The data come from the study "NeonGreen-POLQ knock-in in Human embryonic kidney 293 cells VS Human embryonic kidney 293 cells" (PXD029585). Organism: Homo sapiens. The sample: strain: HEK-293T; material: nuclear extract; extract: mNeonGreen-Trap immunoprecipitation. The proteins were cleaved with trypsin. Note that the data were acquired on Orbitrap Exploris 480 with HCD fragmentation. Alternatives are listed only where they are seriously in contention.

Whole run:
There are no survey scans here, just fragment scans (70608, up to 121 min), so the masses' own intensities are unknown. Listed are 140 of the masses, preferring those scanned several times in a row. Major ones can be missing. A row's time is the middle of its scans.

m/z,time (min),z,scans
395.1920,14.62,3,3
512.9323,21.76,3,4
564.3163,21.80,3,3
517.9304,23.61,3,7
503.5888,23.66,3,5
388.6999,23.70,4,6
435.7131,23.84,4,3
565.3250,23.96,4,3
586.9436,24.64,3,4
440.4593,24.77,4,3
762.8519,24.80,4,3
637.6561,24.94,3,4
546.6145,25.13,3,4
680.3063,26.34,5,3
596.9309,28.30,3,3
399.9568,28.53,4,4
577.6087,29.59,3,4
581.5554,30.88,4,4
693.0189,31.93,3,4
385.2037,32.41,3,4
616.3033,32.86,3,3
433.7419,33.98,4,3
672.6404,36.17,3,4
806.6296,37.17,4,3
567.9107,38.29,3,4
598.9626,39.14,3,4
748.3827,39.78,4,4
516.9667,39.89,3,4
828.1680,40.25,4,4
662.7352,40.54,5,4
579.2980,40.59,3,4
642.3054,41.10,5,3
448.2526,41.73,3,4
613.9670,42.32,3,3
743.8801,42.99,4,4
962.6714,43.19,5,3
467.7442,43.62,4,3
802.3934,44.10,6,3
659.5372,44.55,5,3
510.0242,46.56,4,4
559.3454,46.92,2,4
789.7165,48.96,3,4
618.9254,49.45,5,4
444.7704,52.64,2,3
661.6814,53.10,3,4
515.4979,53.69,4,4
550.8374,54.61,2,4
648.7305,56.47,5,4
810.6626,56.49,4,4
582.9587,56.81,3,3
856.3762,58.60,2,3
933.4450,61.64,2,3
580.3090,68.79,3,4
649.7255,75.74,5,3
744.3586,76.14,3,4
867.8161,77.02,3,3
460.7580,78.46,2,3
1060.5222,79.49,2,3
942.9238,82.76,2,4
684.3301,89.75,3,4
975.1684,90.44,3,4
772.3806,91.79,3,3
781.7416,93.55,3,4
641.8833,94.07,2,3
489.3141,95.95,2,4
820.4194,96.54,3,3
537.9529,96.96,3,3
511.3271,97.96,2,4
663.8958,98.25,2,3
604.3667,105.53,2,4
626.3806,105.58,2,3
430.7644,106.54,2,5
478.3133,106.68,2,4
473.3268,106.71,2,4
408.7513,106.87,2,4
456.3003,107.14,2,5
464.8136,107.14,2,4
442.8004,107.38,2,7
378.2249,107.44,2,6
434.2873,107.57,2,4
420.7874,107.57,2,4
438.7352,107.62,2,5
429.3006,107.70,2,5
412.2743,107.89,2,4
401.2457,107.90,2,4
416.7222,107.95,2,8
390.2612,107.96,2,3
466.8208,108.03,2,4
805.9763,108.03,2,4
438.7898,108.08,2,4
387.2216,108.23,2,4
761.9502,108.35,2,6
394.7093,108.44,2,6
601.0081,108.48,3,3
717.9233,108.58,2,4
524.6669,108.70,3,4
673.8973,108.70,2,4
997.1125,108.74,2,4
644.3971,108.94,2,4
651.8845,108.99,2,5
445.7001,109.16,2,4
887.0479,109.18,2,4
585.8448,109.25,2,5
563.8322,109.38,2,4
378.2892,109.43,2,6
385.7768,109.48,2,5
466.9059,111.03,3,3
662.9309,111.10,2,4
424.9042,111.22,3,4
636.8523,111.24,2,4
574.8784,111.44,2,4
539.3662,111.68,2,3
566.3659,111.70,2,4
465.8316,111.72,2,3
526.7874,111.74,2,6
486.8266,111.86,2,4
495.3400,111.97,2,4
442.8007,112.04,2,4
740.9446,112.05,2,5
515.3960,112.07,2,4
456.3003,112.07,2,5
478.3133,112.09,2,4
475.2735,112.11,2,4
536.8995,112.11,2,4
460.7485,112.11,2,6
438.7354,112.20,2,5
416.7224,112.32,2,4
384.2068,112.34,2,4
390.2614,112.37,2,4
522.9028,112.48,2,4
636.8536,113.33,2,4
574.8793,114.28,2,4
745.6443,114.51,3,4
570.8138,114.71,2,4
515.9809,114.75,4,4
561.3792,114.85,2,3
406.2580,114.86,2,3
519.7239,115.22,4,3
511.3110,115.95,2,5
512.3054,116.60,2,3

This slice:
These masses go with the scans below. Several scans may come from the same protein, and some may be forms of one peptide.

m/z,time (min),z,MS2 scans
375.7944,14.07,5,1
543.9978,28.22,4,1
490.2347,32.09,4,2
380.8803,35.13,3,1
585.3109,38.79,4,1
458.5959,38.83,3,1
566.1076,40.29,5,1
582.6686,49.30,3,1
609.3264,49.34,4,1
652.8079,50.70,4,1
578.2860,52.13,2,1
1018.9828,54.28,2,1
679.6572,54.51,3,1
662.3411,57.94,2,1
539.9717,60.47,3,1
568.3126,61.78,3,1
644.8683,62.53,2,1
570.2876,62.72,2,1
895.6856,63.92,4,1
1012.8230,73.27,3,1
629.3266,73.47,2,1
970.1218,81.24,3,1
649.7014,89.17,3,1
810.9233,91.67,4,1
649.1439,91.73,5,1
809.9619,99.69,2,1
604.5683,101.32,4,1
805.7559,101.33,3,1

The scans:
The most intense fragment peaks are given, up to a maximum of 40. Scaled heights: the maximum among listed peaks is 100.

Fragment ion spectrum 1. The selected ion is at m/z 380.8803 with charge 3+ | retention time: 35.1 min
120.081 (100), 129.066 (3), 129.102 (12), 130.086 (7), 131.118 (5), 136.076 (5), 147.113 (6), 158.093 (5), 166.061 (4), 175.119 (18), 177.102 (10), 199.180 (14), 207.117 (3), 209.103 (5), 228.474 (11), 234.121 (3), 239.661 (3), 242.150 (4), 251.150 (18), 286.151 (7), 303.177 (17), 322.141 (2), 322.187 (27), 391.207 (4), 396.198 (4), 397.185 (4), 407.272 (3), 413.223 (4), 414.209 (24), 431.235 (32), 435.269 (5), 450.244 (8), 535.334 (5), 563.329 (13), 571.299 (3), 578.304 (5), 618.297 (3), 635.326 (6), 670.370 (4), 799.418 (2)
Explained peaks:
175.119 → y1
303.177 → y2
431.235 → y3
578.304 → y4
635.326 → y5
251.150 → b2
322.187 → b3
435.269 → b4
563.329 → b6
158.093 → y1-NH3
286.151 → y2-NH3
413.223 → y3-H2O
414.209 → y3-NH3
618.297 → y5-NH3
535.334 → a6
129.066 → int(AG)
209.103 → int(HA)
242.150 → int(LAG)
120.081 → imm. F
Rank 1: LHALAGFQQR
How sure: 99%
Competing matches: n/a

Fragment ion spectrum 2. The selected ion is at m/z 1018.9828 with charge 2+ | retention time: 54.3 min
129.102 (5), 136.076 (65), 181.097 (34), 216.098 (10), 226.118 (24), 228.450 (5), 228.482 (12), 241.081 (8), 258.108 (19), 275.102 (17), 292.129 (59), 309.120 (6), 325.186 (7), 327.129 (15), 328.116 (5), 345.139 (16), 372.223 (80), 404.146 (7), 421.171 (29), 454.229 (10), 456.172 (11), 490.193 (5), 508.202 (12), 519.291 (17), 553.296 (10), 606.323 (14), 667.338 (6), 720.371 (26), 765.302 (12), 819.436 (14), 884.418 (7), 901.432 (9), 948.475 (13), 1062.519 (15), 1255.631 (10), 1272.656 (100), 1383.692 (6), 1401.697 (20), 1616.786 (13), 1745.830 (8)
Explained peaks:
372.223 → y3
519.291 → y4
606.323 → y5
720.371 → y6
819.436 → y7
948.475 → y8
1062.519 → y9
1272.656 → y11
1401.697 → y12
1616.786 → y14
1745.830 → y15
292.129 → b2
421.171 → b3
508.202 → b4
765.302 → b6
129.102 → y1-H2O
1255.631 → y11-NH3
1383.692 → y12-H2O
275.102 → b2-NH3
404.146 → b3-NH3
490.193 → b4-H2O
216.098 → int(SQ)
226.118 → int(PQ)
258.108 → int(QE)
325.186 → int(PLN)
327.129 → int(QES-H2O)
345.139 → int(QES)
454.229 → int(EPLN)
553.296 → int(PLNEV)
667.338 → int(PLNEVN)
136.076 → imm. Y
Rank 1: YQESQEPLNEVNSFPQK
How sure: 99%
Competing matches: n/a

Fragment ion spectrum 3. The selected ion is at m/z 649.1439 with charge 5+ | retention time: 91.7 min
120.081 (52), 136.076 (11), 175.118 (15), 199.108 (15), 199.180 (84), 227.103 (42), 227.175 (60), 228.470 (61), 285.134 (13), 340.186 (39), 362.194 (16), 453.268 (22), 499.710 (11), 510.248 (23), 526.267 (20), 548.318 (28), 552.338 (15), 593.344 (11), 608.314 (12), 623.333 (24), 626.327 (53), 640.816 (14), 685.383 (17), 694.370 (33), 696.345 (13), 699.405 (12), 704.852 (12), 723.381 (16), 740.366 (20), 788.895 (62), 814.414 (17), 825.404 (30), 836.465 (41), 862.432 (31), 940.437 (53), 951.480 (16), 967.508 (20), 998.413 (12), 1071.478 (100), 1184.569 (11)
Explained peaks:
175.118 → y1
548.318 → y4
685.383 → y5
814.414 → y6
951.480 → y7
640.816 → y10²⁺
704.852 → y11²⁺
740.366 → y12²⁺
788.895 → y13²⁺
526.267 → y13³⁺
862.432 → y14²⁺
608.314 → y15³⁺
285.134 → b2
626.327 → b5
723.381 → b6
362.194 → b6²⁺
836.465 → b7
967.508 → b8
696.345 → y11-NH3²⁺
199.108 → int(PE-CO)
227.103 → int(PE)
340.186 → int(PEL)
453.268 → int(PELL)
552.338 → int(PELLV)
699.405 → int(PELLVF)
120.081 → imm. F
136.076 → imm. Y
Rank 1: HFLLDPLMPELLVFPAQTDLHEHPLYR
How sure: 99%
Competing matches: n/a
Another precursor seems to contribute: LLMDMALFMGR/2 at m/z 649.33, with b2 227.175, y4 510.248, y5 623.333, y6 694.370, y7 825.404, y8 940.437, y9 1071.478

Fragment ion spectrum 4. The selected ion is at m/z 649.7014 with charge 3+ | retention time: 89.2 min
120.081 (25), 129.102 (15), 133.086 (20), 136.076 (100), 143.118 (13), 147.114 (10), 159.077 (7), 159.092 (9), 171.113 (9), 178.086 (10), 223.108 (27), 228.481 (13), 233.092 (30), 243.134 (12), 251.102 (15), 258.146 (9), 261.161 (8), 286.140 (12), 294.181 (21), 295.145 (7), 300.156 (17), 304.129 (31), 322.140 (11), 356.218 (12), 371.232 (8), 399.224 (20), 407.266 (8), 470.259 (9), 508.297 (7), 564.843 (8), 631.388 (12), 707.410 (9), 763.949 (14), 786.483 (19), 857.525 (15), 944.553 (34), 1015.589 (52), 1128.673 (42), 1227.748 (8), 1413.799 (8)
Explained peaks:
147.114 → y1
786.483 → y7
857.525 → y8
944.553 → y9
1015.589 → y10
508.297 → y10²⁺
1128.673 → y11
564.843 → y11²⁺
1227.748 → y12
1413.799 → y14
707.410 → y14²⁺
763.949 → y15²⁺
251.102 → b2
322.140 → b3
129.102 → y1-H2O
258.146 → y2-H2O
233.092 → b2-H2O
304.129 → b3-H2O
223.108 → a2
143.118 → int(AV-CO)
159.077 → int(SA)
171.113 → int(AV)
286.140 → int(DAV)
300.156 → int(LDA)
371.232 → int(SAVL)
399.224 → int(AVLD)
136.076 → imm. Y
Rank 1: YSAVLDAVIASAGLLRAEK
How sure: 99%
Competing matches: n/a

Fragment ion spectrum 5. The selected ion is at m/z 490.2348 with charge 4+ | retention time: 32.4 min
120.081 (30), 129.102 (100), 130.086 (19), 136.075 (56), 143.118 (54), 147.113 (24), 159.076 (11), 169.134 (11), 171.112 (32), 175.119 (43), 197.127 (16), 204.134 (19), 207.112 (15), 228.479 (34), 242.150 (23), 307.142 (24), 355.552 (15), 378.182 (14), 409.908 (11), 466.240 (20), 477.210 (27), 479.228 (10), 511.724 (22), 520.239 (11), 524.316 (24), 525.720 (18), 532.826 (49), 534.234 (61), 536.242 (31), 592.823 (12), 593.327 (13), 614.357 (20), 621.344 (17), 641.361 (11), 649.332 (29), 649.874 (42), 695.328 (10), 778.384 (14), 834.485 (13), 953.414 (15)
Explained peaks:
147.113 → y1
204.134 → y2
307.142 → y3
378.182 → y4
479.228 → y5
536.242 → y6
649.332 → y7
778.384 → y8
159.076 → b2
695.328 → b6
953.414 → b9
477.210 → b9²⁺
534.234 → b10²⁺
129.102 → y1-H2O
130.086 → y1-NH3
525.720 → b10-NH3²⁺
136.075 → imm. Y
Rank 1: TGVHHYSGNNIELGTACGK
How sure: 99%
Competing matches: n/a

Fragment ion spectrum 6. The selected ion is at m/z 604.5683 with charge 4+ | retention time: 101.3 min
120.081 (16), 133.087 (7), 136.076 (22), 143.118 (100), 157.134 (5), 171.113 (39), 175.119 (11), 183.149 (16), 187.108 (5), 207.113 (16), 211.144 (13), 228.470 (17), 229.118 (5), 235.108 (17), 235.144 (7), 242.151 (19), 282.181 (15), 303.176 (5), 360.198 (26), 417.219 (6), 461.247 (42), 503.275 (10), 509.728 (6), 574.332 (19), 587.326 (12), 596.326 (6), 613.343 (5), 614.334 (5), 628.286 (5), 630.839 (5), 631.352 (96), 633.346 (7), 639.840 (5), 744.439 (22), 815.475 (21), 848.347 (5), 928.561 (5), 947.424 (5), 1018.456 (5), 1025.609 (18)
Explained peaks:
175.119 → y1
303.176 → y2
360.198 → y3
461.247 → y4
574.332 → y5
631.352 → y6
744.439 → y7
815.475 → y8
928.561 → y9
1025.609 → y10
171.113 → b2
242.151 → b3
1018.456 → b9
613.343 → y6-H2O
614.334 → y6-NH3
143.118 → a2
183.149 → int(PL-CO)
187.108 → int(VS)
207.113 → int(AY-CO)
211.144 → int(PL)
229.118 → int(VE)
235.108 → int(AY)
282.181 → int(PLA)
120.081 → imm. F
136.076 → imm. Y
Rank 1: GIAYVEFVDVSSVPLAIGLTGQR + an aluminium ion in place of three protons (+23.958 Da) (site open)
How sure: 90%
Competing matches: n/a

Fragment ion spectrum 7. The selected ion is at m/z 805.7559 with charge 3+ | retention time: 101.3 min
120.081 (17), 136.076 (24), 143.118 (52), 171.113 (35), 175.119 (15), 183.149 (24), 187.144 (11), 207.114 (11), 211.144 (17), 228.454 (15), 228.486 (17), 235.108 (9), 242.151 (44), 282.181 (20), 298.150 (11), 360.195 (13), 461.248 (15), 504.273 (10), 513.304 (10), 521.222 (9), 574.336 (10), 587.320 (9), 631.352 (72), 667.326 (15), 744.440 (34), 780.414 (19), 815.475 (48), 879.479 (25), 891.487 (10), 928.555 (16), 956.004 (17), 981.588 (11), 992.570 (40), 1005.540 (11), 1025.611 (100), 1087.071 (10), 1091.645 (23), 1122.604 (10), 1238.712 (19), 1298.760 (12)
The same neutral mass as scan 6, in a different charge state and at about the same time. A modification may sit on another residue here, which would move the fragments between the two sites. Recurring here: scan 6's y3, y4, y5, y6, y7, y8, y9 and y10.
Explained peaks:
175.119 → y1
360.195 → y3
461.248 → y4
574.336 → y5
631.352 → y6
744.440 → y7
815.475 → y8
928.555 → y9
1025.611 → y10
513.304 → y10²⁺
1298.760 → y13
171.113 → b2
242.151 → b3
504.273 → b5
143.118 → a2
183.149 → int(PL-CO)
207.114 → int(AY-CO)
211.144 → int(PL)
235.108 → int(AY)
282.181 → int(PLA)
120.081 → imm. F
136.076 → imm. Y
Rank 1: GIAYVEFVDVSSVPLAIGLTGQR and an aluminium ion in place of three protons (+23.958 Da), position not fixed by the fragments
How sure: 90%
Competing matches: n/a

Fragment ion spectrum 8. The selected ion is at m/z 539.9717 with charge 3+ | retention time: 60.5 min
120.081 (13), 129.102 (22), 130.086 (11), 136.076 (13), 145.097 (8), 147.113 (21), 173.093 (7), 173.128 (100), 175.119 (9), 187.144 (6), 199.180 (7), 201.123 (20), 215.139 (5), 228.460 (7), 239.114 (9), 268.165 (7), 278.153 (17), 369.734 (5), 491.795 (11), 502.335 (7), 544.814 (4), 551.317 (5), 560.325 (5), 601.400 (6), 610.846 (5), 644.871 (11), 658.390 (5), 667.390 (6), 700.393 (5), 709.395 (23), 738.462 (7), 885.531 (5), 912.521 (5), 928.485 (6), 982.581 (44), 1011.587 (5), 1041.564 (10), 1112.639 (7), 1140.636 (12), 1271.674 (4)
Explained peaks:
147.113 → y1
278.153 → y2
544.814 → y9²⁺
644.871 → y11²⁺
709.395 → y12²⁺
201.123 → b2
129.102 → y1-H2O
130.086 → y1-NH3
700.393 → y12-H2O²⁺
173.128 → a2
Rank 1: SLESINSRLQLVMK
How sure: 90%
Competing matches: n/a

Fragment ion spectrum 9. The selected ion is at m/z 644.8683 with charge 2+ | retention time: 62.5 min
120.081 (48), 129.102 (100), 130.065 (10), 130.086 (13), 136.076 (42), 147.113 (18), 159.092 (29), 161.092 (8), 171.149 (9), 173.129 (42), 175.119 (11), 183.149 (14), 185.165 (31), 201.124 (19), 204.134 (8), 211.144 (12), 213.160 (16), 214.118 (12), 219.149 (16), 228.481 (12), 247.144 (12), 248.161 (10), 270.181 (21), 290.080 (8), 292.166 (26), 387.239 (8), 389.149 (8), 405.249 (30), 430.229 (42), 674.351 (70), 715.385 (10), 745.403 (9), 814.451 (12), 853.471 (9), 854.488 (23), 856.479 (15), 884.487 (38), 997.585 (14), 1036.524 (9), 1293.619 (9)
Explained peaks:
147.113 → y1
204.134 → y2
430.229 → y4
674.351 → y6
884.487 → y8
292.166 → b2
405.249 → b3
129.102 → y1-H2O
130.086 → y1-NH3
387.239 → b3-H2O
183.149 → int(LP-CO)
211.144 → int(LP)
120.081 → imm. F
136.076 → imm. Y
Rank 1: YKLPIPFPEGK
How sure: 99%
Competing matches: n/a

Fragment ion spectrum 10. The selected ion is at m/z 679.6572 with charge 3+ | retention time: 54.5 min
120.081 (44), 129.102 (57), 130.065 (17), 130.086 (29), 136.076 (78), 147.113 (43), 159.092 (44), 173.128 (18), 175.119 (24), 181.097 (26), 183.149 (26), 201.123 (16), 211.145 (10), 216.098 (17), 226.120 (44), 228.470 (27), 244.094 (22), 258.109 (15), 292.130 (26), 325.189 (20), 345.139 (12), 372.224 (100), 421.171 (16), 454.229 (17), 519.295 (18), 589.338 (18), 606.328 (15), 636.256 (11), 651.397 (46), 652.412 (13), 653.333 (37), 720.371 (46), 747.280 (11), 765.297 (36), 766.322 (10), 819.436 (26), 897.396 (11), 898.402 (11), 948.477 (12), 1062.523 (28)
The same neutral mass as scan 2, at another charge and at about the same time. The peaks in common include scan 2's b6, y3, y4, y5, y6, y7, y8 and y9.
Explained peaks:
147.113 → y1
372.224 → y3
519.295 → y4
606.328 → y5
720.371 → y6
819.436 → y7
948.477 → y8
1062.523 → y9
292.130 → b2
421.171 → b3
636.256 → b5
765.297 → b6
129.102 → y1-H2O
130.086 → y1-NH3
747.280 → b6-H2O
183.149 → int(PL-CO)
211.145 → int(PL)
216.098 → int(SQ)
226.120 → int(PQ)
244.094 → int(NE)
258.109 → int(QE)
325.189 → int(PLN)
345.139 → int(QES)
454.229 → int(EPLN)
120.081 → imm. F
136.076 → imm. Y
Rank 1: YQESQEPLNEVNSFPQK
How sure: 99%
Competing matches: n/a

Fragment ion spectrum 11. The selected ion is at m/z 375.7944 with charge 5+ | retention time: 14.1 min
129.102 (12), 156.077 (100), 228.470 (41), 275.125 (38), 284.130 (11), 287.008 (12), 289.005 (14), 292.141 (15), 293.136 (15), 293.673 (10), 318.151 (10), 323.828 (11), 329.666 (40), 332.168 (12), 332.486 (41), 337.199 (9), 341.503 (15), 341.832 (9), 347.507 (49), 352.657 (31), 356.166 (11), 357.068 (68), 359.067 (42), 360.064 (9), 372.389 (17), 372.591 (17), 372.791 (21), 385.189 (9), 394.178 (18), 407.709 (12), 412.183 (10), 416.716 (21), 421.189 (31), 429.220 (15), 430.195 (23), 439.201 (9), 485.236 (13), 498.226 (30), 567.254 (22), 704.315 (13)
Explained peaks: nothing assigned
Rank 1: no peptide assigned

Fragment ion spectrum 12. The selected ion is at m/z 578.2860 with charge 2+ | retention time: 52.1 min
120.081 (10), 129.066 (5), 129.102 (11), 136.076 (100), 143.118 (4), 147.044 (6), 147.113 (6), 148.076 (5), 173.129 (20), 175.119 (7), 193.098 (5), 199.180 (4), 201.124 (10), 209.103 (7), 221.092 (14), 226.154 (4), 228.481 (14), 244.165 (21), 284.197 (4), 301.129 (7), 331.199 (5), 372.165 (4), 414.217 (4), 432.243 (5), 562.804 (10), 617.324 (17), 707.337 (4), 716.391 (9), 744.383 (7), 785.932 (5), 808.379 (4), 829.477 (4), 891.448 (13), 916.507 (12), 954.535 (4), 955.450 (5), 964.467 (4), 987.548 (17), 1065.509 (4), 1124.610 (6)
Explained peaks:
175.119 → y1
808.379 → y7
955.450 → y8
201.124 → b2
744.383 → y7-CH4SO
891.448 → y8-CH4SO
173.129 → a2
120.081 → imm. F
Rank 1: TVFCM[+15.9949]QLAAR
How sure: 90%
Competing matches: n/a
Another precursor seems to contribute: YGLIYHASLVGQTSPK/3 at m/z 578.65, with y1 147.113, b2 221.092, y2 244.165, y3 331.199, y4 432.243, y6 617.324, y7 716.391, y8 829.477, y9 916.507, y10 987.548, y11 1124.610

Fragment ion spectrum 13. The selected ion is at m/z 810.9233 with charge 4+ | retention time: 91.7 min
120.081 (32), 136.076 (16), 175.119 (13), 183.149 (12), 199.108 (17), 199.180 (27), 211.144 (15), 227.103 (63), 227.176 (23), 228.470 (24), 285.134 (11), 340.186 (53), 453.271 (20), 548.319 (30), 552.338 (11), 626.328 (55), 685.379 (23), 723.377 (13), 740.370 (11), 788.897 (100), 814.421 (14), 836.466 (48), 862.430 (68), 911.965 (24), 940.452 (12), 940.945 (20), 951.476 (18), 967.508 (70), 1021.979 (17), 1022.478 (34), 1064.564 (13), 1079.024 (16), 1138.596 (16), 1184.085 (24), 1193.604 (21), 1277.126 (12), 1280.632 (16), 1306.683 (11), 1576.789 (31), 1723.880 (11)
Explained peaks: nothing assigned
Rank 1: not identified

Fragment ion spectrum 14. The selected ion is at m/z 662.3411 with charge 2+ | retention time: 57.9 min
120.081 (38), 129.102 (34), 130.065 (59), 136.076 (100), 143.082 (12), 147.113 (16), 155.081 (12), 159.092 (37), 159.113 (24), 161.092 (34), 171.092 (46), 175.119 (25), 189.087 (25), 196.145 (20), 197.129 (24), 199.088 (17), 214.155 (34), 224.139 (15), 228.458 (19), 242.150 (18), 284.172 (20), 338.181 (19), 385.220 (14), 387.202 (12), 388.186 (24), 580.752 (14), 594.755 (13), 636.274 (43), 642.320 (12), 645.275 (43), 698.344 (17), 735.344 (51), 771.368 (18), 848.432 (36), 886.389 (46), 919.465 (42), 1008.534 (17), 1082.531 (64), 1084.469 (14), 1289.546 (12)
Explained peaks:
175.119 → y1
636.274 → y5
735.344 → y6
848.432 → y7
919.465 → y8
1082.531 → y9
242.150 → b2
224.139 → b2-H2O
387.202 → b3-H2O
388.186 → b3-NH3
214.155 → a2
136.076 → imm. Y
Rank 1: QLYALVCETQR
How sure: 99%
Competing matches: n/a

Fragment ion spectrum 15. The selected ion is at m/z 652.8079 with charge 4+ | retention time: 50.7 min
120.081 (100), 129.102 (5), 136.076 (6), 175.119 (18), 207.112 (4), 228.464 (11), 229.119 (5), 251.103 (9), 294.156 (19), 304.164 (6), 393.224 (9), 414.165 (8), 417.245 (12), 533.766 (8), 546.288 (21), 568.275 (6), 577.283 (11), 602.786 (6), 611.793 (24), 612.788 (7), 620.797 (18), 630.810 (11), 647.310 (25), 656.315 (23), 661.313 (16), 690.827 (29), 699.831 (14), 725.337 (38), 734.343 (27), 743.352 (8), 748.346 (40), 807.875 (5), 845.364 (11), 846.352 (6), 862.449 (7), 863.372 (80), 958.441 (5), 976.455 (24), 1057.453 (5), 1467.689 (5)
Explained peaks:
175.119 → y1
304.164 → y2
417.245 → y3
546.288 → y4
661.313 → y5
748.346 → y6
863.372 → y7
976.455 → y8
294.156 → b3
393.224 → b4
533.766 → b10²⁺
577.283 → b11²⁺
620.797 → b12²⁺
656.315 → b13²⁺
699.831 → b14²⁺
743.352 → b15²⁺
845.364 → y7-H2O
846.352 → y7-NH3
958.441 → y8-H2O
862.449 → b8-H2O
568.275 → b11-H2O²⁺
611.793 → b12-H2O²⁺
647.310 → b13-H2O²⁺
690.827 → b14-H2O²⁺
1467.689 → b15-H2O
734.343 → b15-H2O²⁺
807.875 → b16-H2O²⁺
129.102 → a2
229.119 → int(LD)
120.081 → imm. F
Rank 1: VGHVTERTDASSASSFLDSDELER
How sure: 99%
Competing matches: n/a

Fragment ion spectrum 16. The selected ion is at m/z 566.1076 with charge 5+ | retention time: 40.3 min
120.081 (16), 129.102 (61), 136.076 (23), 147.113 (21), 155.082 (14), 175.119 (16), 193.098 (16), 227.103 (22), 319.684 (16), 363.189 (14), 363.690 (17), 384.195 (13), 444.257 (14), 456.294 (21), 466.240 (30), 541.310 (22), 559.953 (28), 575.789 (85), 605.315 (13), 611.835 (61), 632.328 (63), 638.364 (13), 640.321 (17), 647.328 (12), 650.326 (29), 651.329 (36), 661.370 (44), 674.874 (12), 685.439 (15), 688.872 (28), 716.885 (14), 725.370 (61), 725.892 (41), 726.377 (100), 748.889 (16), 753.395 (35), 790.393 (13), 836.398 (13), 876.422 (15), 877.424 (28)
Explained peaks:
175.119 → y1
611.835 → y12²⁺
661.370 → y13²⁺
725.892 → y14²⁺
575.789 → b10²⁺
384.195 → b10³⁺
632.328 → b11²⁺
688.872 → b12²⁺
753.395 → b13²⁺
716.885 → y14-H2O²⁺
Rank 1: VHRGVSRNEDLLEVGSRPGPASQLPR
How sure: 60%
Competing matches: n/a

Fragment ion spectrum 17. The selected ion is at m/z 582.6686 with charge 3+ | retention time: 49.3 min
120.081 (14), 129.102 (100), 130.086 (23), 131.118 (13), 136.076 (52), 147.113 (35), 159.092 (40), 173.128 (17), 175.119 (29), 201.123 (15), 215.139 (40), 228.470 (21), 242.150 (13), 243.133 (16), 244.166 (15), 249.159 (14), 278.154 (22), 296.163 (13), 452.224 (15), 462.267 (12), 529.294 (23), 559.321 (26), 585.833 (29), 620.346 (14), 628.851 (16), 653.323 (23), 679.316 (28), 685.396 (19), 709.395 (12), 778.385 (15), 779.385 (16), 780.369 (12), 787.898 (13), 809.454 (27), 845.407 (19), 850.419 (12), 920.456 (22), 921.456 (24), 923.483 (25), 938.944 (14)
Against scan 8, this peptide measures about 128.09 Da heavier. Shared peaks include scan 8's y1, y2 and y12²⁺.
Explained peaks:
147.113 → y1
278.154 → y2
709.395 → y12²⁺
809.454 → y14²⁺
628.851 → b11²⁺
685.396 → b12²⁺
129.102 → y1-H2O
130.086 → y1-NH3
Rank 1: KSLESINSRLQLVMK
How sure: 90%
Competing matches: n/a

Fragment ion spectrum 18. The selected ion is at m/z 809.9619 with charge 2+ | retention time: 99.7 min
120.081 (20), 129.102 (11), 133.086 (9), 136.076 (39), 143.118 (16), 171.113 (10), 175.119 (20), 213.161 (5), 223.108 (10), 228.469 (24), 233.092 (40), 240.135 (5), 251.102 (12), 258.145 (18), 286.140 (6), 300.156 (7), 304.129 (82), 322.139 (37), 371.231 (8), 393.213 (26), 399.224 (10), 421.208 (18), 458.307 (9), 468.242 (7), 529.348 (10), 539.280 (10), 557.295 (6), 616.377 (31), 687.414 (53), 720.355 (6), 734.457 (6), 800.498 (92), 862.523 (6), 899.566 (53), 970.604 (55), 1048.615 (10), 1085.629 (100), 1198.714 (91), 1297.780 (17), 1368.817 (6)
Compared with scan 4, the neutral mass is about 328.17 Da lighter. Recurring here: scan 4's b2 and b3. Moved by the same mass: scan 4's y7 to 458.307 (y4 here), y8 to 529.348 (y5 here), y9 to 616.377 (y6 here), y10 to 687.414 (y7 here), y11 to 800.498 (y8 here).
Explained peaks:
175.119 → y1
458.307 → y4
529.348 → y5
616.377 → y6
687.414 → y7
800.498 → y8
899.566 → y9
970.604 → y10
1085.629 → y11
1198.714 → y12
1297.780 → y13
1368.817 → y14
251.102 → b2
322.139 → b3
421.208 → b4
720.355 → b7
233.092 → b2-H2O
304.129 → b3-H2O
223.108 → a2
393.213 → a4
143.118 → int(AV-CO)
171.113 → int(AV)
213.161 → int(VL)
240.135 → int(SAV-H2O)
258.145 → int(SAV)
286.140 → int(DAV)
300.156 → int(LDA)
371.231 → int(SAVL)
399.224 → int(AVLD)
136.076 → imm. Y
Rank 1: YSAVLDAVIASAGLLR
How sure: 99%
Competing matches: n/a

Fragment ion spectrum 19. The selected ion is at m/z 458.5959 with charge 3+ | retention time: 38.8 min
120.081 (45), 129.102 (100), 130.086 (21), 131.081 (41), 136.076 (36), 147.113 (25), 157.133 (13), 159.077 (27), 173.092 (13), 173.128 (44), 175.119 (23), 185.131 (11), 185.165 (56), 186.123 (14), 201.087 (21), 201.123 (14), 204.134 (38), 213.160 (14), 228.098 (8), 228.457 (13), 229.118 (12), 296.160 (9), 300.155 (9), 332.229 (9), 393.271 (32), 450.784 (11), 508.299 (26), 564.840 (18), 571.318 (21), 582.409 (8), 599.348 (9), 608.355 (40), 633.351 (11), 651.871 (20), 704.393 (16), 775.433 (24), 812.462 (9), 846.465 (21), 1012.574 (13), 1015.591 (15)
Explained peaks:
147.113 → y1
204.134 → y2
332.229 → y3
393.271 → y7²⁺
450.784 → y8²⁺
1015.591 → y9
508.299 → y9²⁺
564.840 → y10²⁺
608.355 → y11²⁺
651.871 → y12²⁺
159.077 → b2
129.102 → y1-H2O
130.086 → y1-NH3
186.123 → y2-H2O
599.348 → y11-H2O²⁺
228.098 → b3-H2O
131.081 → a2
Rank 1: ASSLDDLRALKGK
How sure: 99%
Competing matches: n/a
Another precursor seems to contribute: LVEALAAATEKQK/3 at m/z 457.93, with b2 213.160, y5 633.351, y6 704.393, y7 775.433, y8 846.465

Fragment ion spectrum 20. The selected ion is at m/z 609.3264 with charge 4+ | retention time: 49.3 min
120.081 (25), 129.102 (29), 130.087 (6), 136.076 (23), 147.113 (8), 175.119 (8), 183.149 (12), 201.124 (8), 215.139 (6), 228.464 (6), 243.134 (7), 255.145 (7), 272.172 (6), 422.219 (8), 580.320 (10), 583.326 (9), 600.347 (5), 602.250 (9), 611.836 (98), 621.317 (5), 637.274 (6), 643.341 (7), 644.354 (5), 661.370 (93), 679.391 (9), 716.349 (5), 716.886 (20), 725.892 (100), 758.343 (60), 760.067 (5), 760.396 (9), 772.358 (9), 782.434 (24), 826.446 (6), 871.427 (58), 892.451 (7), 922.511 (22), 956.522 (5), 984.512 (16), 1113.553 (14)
Explained peaks:
175.119 → y1
272.172 → y2
600.347 → y5
922.511 → y9
583.326 → y11²⁺
611.836 → y12²⁺
661.370 → y13²⁺
725.892 → y14²⁺
782.434 → y15²⁺
760.067 → y21³⁺
758.343 → b7
871.427 → b8
984.512 → b9
1113.553 → b10
255.145 → y2-NH3
716.886 → y14-H2O²⁺
129.102 → a2
956.522 → a9
215.139 → int(LE-CO)
243.134 → int(LE)
760.396 → y21³⁺+i
Rank 1: GVSRNEDLLEVGSRPGPASQLPR
How sure: 99%
Competing matches: n/a

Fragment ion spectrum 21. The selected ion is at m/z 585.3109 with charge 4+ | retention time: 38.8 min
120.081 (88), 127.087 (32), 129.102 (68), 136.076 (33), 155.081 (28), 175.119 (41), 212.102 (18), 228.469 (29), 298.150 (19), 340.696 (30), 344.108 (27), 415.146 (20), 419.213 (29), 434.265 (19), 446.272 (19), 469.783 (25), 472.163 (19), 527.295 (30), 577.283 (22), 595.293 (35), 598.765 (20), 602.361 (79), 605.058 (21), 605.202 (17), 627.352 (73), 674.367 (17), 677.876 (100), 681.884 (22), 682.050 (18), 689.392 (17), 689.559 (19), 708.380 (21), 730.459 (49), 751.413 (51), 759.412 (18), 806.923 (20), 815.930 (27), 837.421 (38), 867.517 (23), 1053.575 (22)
Explained peaks:
175.119 → y1
446.272 → y4
602.361 → y6
730.459 → y7
867.517 → y8
434.265 → y8²⁺
469.783 → y9²⁺
1053.575 → y10
527.295 → y10²⁺
627.352 → y12²⁺
677.876 → y13²⁺
751.413 → y14²⁺
815.930 → y15²⁺
595.293 → b6
298.150 → b6²⁺
708.380 → b7
837.421 → b8
419.213 → b8²⁺
806.923 → y15-H2O²⁺
577.283 → b6-H2O
120.081 → imm. F
Rank 1: KGHNGTIEFTSLDAHKGVALSR
How sure: 99%
Competing matches: n/a

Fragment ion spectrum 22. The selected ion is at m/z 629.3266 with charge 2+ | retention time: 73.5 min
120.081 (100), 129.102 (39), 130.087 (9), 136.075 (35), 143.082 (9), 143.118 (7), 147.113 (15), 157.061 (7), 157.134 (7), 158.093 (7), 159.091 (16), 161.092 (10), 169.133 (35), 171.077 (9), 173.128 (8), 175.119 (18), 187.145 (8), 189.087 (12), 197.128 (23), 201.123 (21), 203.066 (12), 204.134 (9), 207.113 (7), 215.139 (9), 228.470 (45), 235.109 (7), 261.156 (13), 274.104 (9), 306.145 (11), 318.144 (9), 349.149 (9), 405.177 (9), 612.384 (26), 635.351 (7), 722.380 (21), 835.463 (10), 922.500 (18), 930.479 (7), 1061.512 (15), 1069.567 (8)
Explained peaks:
147.113 → y1
261.156 → y2
635.351 → y5
722.380 → y6
835.463 → y7
922.500 → y8
1069.567 → y9
189.087 → b2
129.102 → y1-H2O
130.087 → y1-NH3
171.077 → b2-H2O
318.144 → b3-H2O
405.177 → b4-H2O
161.092 → a2
349.149 → int(SNF)
120.081 → imm. F
Rank 1: STFSISNFLNK
How sure: 99%
Competing matches: n/a

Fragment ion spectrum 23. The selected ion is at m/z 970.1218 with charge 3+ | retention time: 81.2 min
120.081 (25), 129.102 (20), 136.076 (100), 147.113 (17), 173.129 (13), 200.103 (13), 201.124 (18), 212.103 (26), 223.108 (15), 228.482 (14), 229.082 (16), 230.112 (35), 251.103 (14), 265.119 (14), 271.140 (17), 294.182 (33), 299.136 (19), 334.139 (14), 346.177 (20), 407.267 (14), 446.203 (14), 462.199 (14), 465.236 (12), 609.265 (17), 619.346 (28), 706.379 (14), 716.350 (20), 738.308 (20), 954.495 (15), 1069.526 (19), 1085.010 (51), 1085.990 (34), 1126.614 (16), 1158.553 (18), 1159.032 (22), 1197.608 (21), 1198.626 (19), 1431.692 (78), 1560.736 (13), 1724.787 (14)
Explained peaks:
147.113 → y1
294.182 → y2
407.267 → y3
619.346 → y5
706.379 → y6
954.495 → y8
1069.526 → y9
1431.692 → y12
716.350 → y12²⁺
1560.736 → y13
1085.010 → y18²⁺
201.124 → b2
465.236 → b4
129.102 → y1-H2O
346.177 → b3-H2O
173.129 → a2
212.103 → int(PN)
223.108 → int(SY-CO)
230.112 → int(TQ)
251.103 → int(SY)
265.119 → int(YT)
299.136 → int(PNS)
446.203 → int(FPNS)
609.265 → int(PNSFY)
738.308 → int(PNSFYE)
120.081 → imm. F
136.076 → imm. Y
Rank 1: ISYTQFPNSFYEPHQDFTSPDIFK
How sure: 99%
Competing matches: n/a

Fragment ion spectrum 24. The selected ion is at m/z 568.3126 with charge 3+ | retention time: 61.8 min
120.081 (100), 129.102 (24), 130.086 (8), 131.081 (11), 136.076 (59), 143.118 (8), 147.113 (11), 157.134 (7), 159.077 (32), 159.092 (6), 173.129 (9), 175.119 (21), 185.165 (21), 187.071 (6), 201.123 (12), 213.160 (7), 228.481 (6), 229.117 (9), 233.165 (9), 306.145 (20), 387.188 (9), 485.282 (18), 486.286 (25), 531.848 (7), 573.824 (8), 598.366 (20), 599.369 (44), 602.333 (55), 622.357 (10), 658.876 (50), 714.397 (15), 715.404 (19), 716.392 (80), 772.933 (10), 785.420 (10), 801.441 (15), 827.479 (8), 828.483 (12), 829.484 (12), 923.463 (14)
Explained peaks:
175.119 → y1
573.824 → y10²⁺
602.333 → y11²⁺
658.876 → y12²⁺
716.392 → y13²⁺
772.933 → y14²⁺
801.441 → y15²⁺
159.077 → b2
387.188 → b4
714.397 → y6-NH3
131.081 → a2
Rank 1: TGIDLGTTGRLQLMAR
How sure: 90%
Competing matches: n/a

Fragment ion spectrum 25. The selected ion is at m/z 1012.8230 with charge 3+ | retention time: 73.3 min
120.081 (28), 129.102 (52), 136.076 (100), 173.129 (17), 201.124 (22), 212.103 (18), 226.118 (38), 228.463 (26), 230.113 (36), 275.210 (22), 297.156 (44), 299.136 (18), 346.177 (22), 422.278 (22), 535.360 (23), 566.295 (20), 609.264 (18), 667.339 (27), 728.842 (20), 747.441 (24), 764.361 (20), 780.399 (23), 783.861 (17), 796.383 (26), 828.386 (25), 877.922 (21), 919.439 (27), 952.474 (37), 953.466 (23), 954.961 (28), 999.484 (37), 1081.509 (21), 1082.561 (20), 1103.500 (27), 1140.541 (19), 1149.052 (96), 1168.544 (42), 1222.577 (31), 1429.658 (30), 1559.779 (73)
Relative to scan 23, this peptide measures about 128.10 Da heavier. The peaks in common include that scan's b2. Shifted by that mass: scan 23's y1 to 275.210 (y2 here), y2 to 422.278 (y3 here), y3 to 535.360 (y4 here), y5 to 747.441 (y6 here), y12 to 1559.779 (y13 here).
Explained peaks:
275.210 → y2
422.278 → y3
535.360 → y4
747.441 → y6
1559.779 → y13
780.399 → y13²⁺
1149.052 → y19²⁺
1222.577 → y20²⁺
201.124 → b2
129.102 → y1-H2O
1140.541 → y19-NH3²⁺
346.177 → b3-H2O
1168.544 → b10-NH3
173.129 → a2
212.103 → int(PN)
230.113 → int(TQ)
299.136 → int(PNS)
609.264 → int(PNSFY)
120.081 → imm. F
136.076 → imm. Y
Rank 1: ISYTQFPNSFYEPHQDFTSPDIFKK
How sure: 90%
Competing matches: n/a

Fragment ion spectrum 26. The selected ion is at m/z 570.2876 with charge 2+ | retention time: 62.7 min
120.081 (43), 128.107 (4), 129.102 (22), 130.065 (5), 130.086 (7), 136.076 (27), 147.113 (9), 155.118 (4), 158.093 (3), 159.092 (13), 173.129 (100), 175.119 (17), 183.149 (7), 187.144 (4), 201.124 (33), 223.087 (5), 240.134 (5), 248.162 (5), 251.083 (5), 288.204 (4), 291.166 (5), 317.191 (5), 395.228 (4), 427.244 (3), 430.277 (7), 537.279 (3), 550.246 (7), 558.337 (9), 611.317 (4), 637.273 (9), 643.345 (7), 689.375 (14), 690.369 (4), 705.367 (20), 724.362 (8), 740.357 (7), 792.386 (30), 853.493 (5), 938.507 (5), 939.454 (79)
Against scan 12, the neutral mass is about 16.00 Da lighter. The peaks in common include that scan's b2 and y1. Shifted by that mass: scan 12's y7 to 792.386, y8 to 939.454.
Explained peaks:
175.119 → y1
317.191 → y3
430.277 → y4
558.337 → y5
689.375 → y6
792.386 → y7
939.454 → y8
201.124 → b2
158.093 → y1-NH3
173.129 → a2
251.083 → int(FC)
120.081 → imm. F
Rank 1: TVFCMQLAAR
How sure: 99%
Competing matches: n/a

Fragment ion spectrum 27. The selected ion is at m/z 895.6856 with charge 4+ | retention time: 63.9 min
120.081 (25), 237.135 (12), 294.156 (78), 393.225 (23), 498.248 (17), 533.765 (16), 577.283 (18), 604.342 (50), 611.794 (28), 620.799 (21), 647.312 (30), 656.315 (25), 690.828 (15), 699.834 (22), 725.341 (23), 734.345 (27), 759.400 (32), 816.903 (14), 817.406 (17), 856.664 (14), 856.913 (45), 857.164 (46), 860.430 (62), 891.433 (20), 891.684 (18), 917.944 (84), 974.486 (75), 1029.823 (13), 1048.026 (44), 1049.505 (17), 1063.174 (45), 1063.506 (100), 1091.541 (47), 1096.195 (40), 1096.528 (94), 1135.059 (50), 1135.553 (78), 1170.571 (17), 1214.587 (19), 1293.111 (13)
Compared with scan 15, this peptide measures about 971.51 Da heavier. Recurring here: that scan's b3, b4, b10²⁺, b11²⁺, b12²⁺, b13²⁺ and b14²⁺.
Explained peaks:
604.342 → y6
759.400 → y14²⁺
860.430 → y16²⁺
917.944 → y17²⁺
974.486 → y18²⁺
1048.026 → y19²⁺
1091.541 → y20²⁺
1135.059 → y21²⁺
1170.571 → y22²⁺
1293.111 → y25²⁺
1063.174 → y30³⁺
1096.195 → y31³⁺
856.664 → y32⁴⁺
294.156 → b3
393.225 → b4
498.248 → b9²⁺
533.765 → b10²⁺
577.283 → b11²⁺
620.799 → b12²⁺
656.315 → b13²⁺
699.834 → b14²⁺
1049.505 → b30³⁺
1135.553 → b11-H2O
611.794 → b12-H2O²⁺
647.312 → b13-H2O²⁺
690.828 → b14-H2O²⁺
734.345 → b15-H2O²⁺
891.433 → prec-NH3⁴⁺
237.135 → int(HV)
120.081 → imm. F
856.913 → y32⁴⁺+i
857.164 → y32⁴⁺+2i
891.684 → prec-NH3⁴⁺+i
1063.506 → y30³⁺+i
1096.528 → y31³⁺+i
Rank 1: VGHVTERTDASSASSFLDSDELERTGIDLGTTGR
How sure: 90%
Competing matches: n/a

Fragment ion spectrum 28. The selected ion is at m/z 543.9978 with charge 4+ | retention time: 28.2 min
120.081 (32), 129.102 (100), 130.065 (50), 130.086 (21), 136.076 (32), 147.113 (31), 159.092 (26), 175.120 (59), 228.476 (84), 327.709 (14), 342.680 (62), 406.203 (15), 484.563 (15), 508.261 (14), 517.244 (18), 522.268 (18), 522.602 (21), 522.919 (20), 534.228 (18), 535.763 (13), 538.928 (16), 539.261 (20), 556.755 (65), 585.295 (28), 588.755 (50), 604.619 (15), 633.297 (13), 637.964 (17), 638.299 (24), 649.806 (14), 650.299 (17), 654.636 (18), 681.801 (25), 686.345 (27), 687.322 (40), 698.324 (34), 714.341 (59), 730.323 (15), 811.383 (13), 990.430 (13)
Explained peaks:
175.120 → y1
342.680 → y5²⁺
588.755 → y9²⁺
681.801 → y10²⁺
730.323 → y11²⁺
585.295 → b5
714.341 → b6
811.383 → b7
406.203 → b7²⁺
556.755 → y9-CH4SO²⁺
698.324 → y11-CH4SO²⁺
686.345 → a6
159.092 → imm. W
Rank 1: LERGEEPWTM[+15.9949]EDERHSR
How sure: 90%
Competing matches: n/a

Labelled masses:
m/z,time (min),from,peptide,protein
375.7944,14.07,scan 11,unassigned,-
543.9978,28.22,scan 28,LERGEEPWTM[+15.9949]EDERHSR,ZNF432
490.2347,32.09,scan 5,TGVHHYSGNNIELGTACGK,RPL30
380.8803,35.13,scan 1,LHALAGFQQR,NSUN5 (or a close relative)
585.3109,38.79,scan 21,KGHNGTIEFTSLDAHKGVALSR,VRK2
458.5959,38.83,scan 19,ASSLDDLRALKGK,NSUN5
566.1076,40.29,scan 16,VHRGVSRNEDLLEVGSRPGPASQLPR (uncertain),"NSUN5, if the peptide is right"
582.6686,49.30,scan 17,KSLESINSRLQLVMK,RPL30
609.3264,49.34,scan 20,GVSRNEDLLEVGSRPGPASQLPR,NSUN5
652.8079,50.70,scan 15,VGHVTERTDASSASSFLDSDELER,RBM39
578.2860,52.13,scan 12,TVFCM[+15.9949]QLAAR,RBM39 (or a close relative)
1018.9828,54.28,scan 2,YQESQEPLNEVNSFPQK,VRK2
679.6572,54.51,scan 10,YQESQEPLNEVNSFPQK,VRK2
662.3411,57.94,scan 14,QLYALVCETQR,NSUN5
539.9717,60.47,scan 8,SLESINSRLQLVMK,RPL30
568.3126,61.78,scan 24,TGIDLGTTGRLQLMAR,RBM39
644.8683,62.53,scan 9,YKLPIPFPEGK,VRK2
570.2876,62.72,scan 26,TVFCMQLAAR,RBM39 (or a close relative)
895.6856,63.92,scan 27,VGHVTERTDASSASSFLDSDELERTGIDLGTTGR,RBM39
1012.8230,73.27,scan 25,ISYTQFPNSFYEPHQDFTSPDIFKK,VRK2
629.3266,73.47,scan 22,STFSISNFLNK,ZBTB5
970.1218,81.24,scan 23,ISYTQFPNSFYEPHQDFTSPDIFK,VRK2
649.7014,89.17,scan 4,YSAVLDAVIASAGLLRAEK,NSUN5
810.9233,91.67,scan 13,unassigned,-
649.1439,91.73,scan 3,HFLLDPLMPELLVFPAQTDLHEHPLYR,NSUN5
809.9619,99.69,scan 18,YSAVLDAVIASAGLLR,NSUN5
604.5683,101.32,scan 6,GIAYVEFVDVSSVPLAIGLTGQR with an aluminium ion in place of three protons (+23.958 Da) (unlocalised),RBM39
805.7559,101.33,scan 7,"GIAYVEFVDVSSVPLAIGLTGQR and an aluminium ion in place of three protons (+23.958 Da), position not fixed by the fragments",RBM39

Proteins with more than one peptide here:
- Scans 1, 3, 4, 14, 18, 19 and 20: 7 peptides of 28S rRNA (cytosine-C(5))-methyltransferase (NSUN5, Q96P11). These scans cover residues 35-64, 114-136, 165-204 and 331-340 of its 429 residues. 1 of the peptides could also come from a close relative. Scan 16 may belong here too.
- Scans 2, 9, 10, 21, 23 and 25: 5 peptides of Serine/threonine-protein kinase VRK2 (VRK2, Q86Y07). These scans cover residues 9-19, 208-229 and 403-444 of its 508 residues.
- Scans 5, 8 and 17: 3 peptides of Large ribosomal subunit protein eL30 (RPL30, P62888). These scans cover residues 9-23 and 69-87 of its 115 residues.
- Scans 6, 7, 12, 15, 24, 26 and 27: 5 peptides of RNA-binding protein 39 (RBM39, Q14498). These scans cover residues 154-163, 195-217 and 323-362 of its 530 residues. 1 of the peptides could also come from a close relative.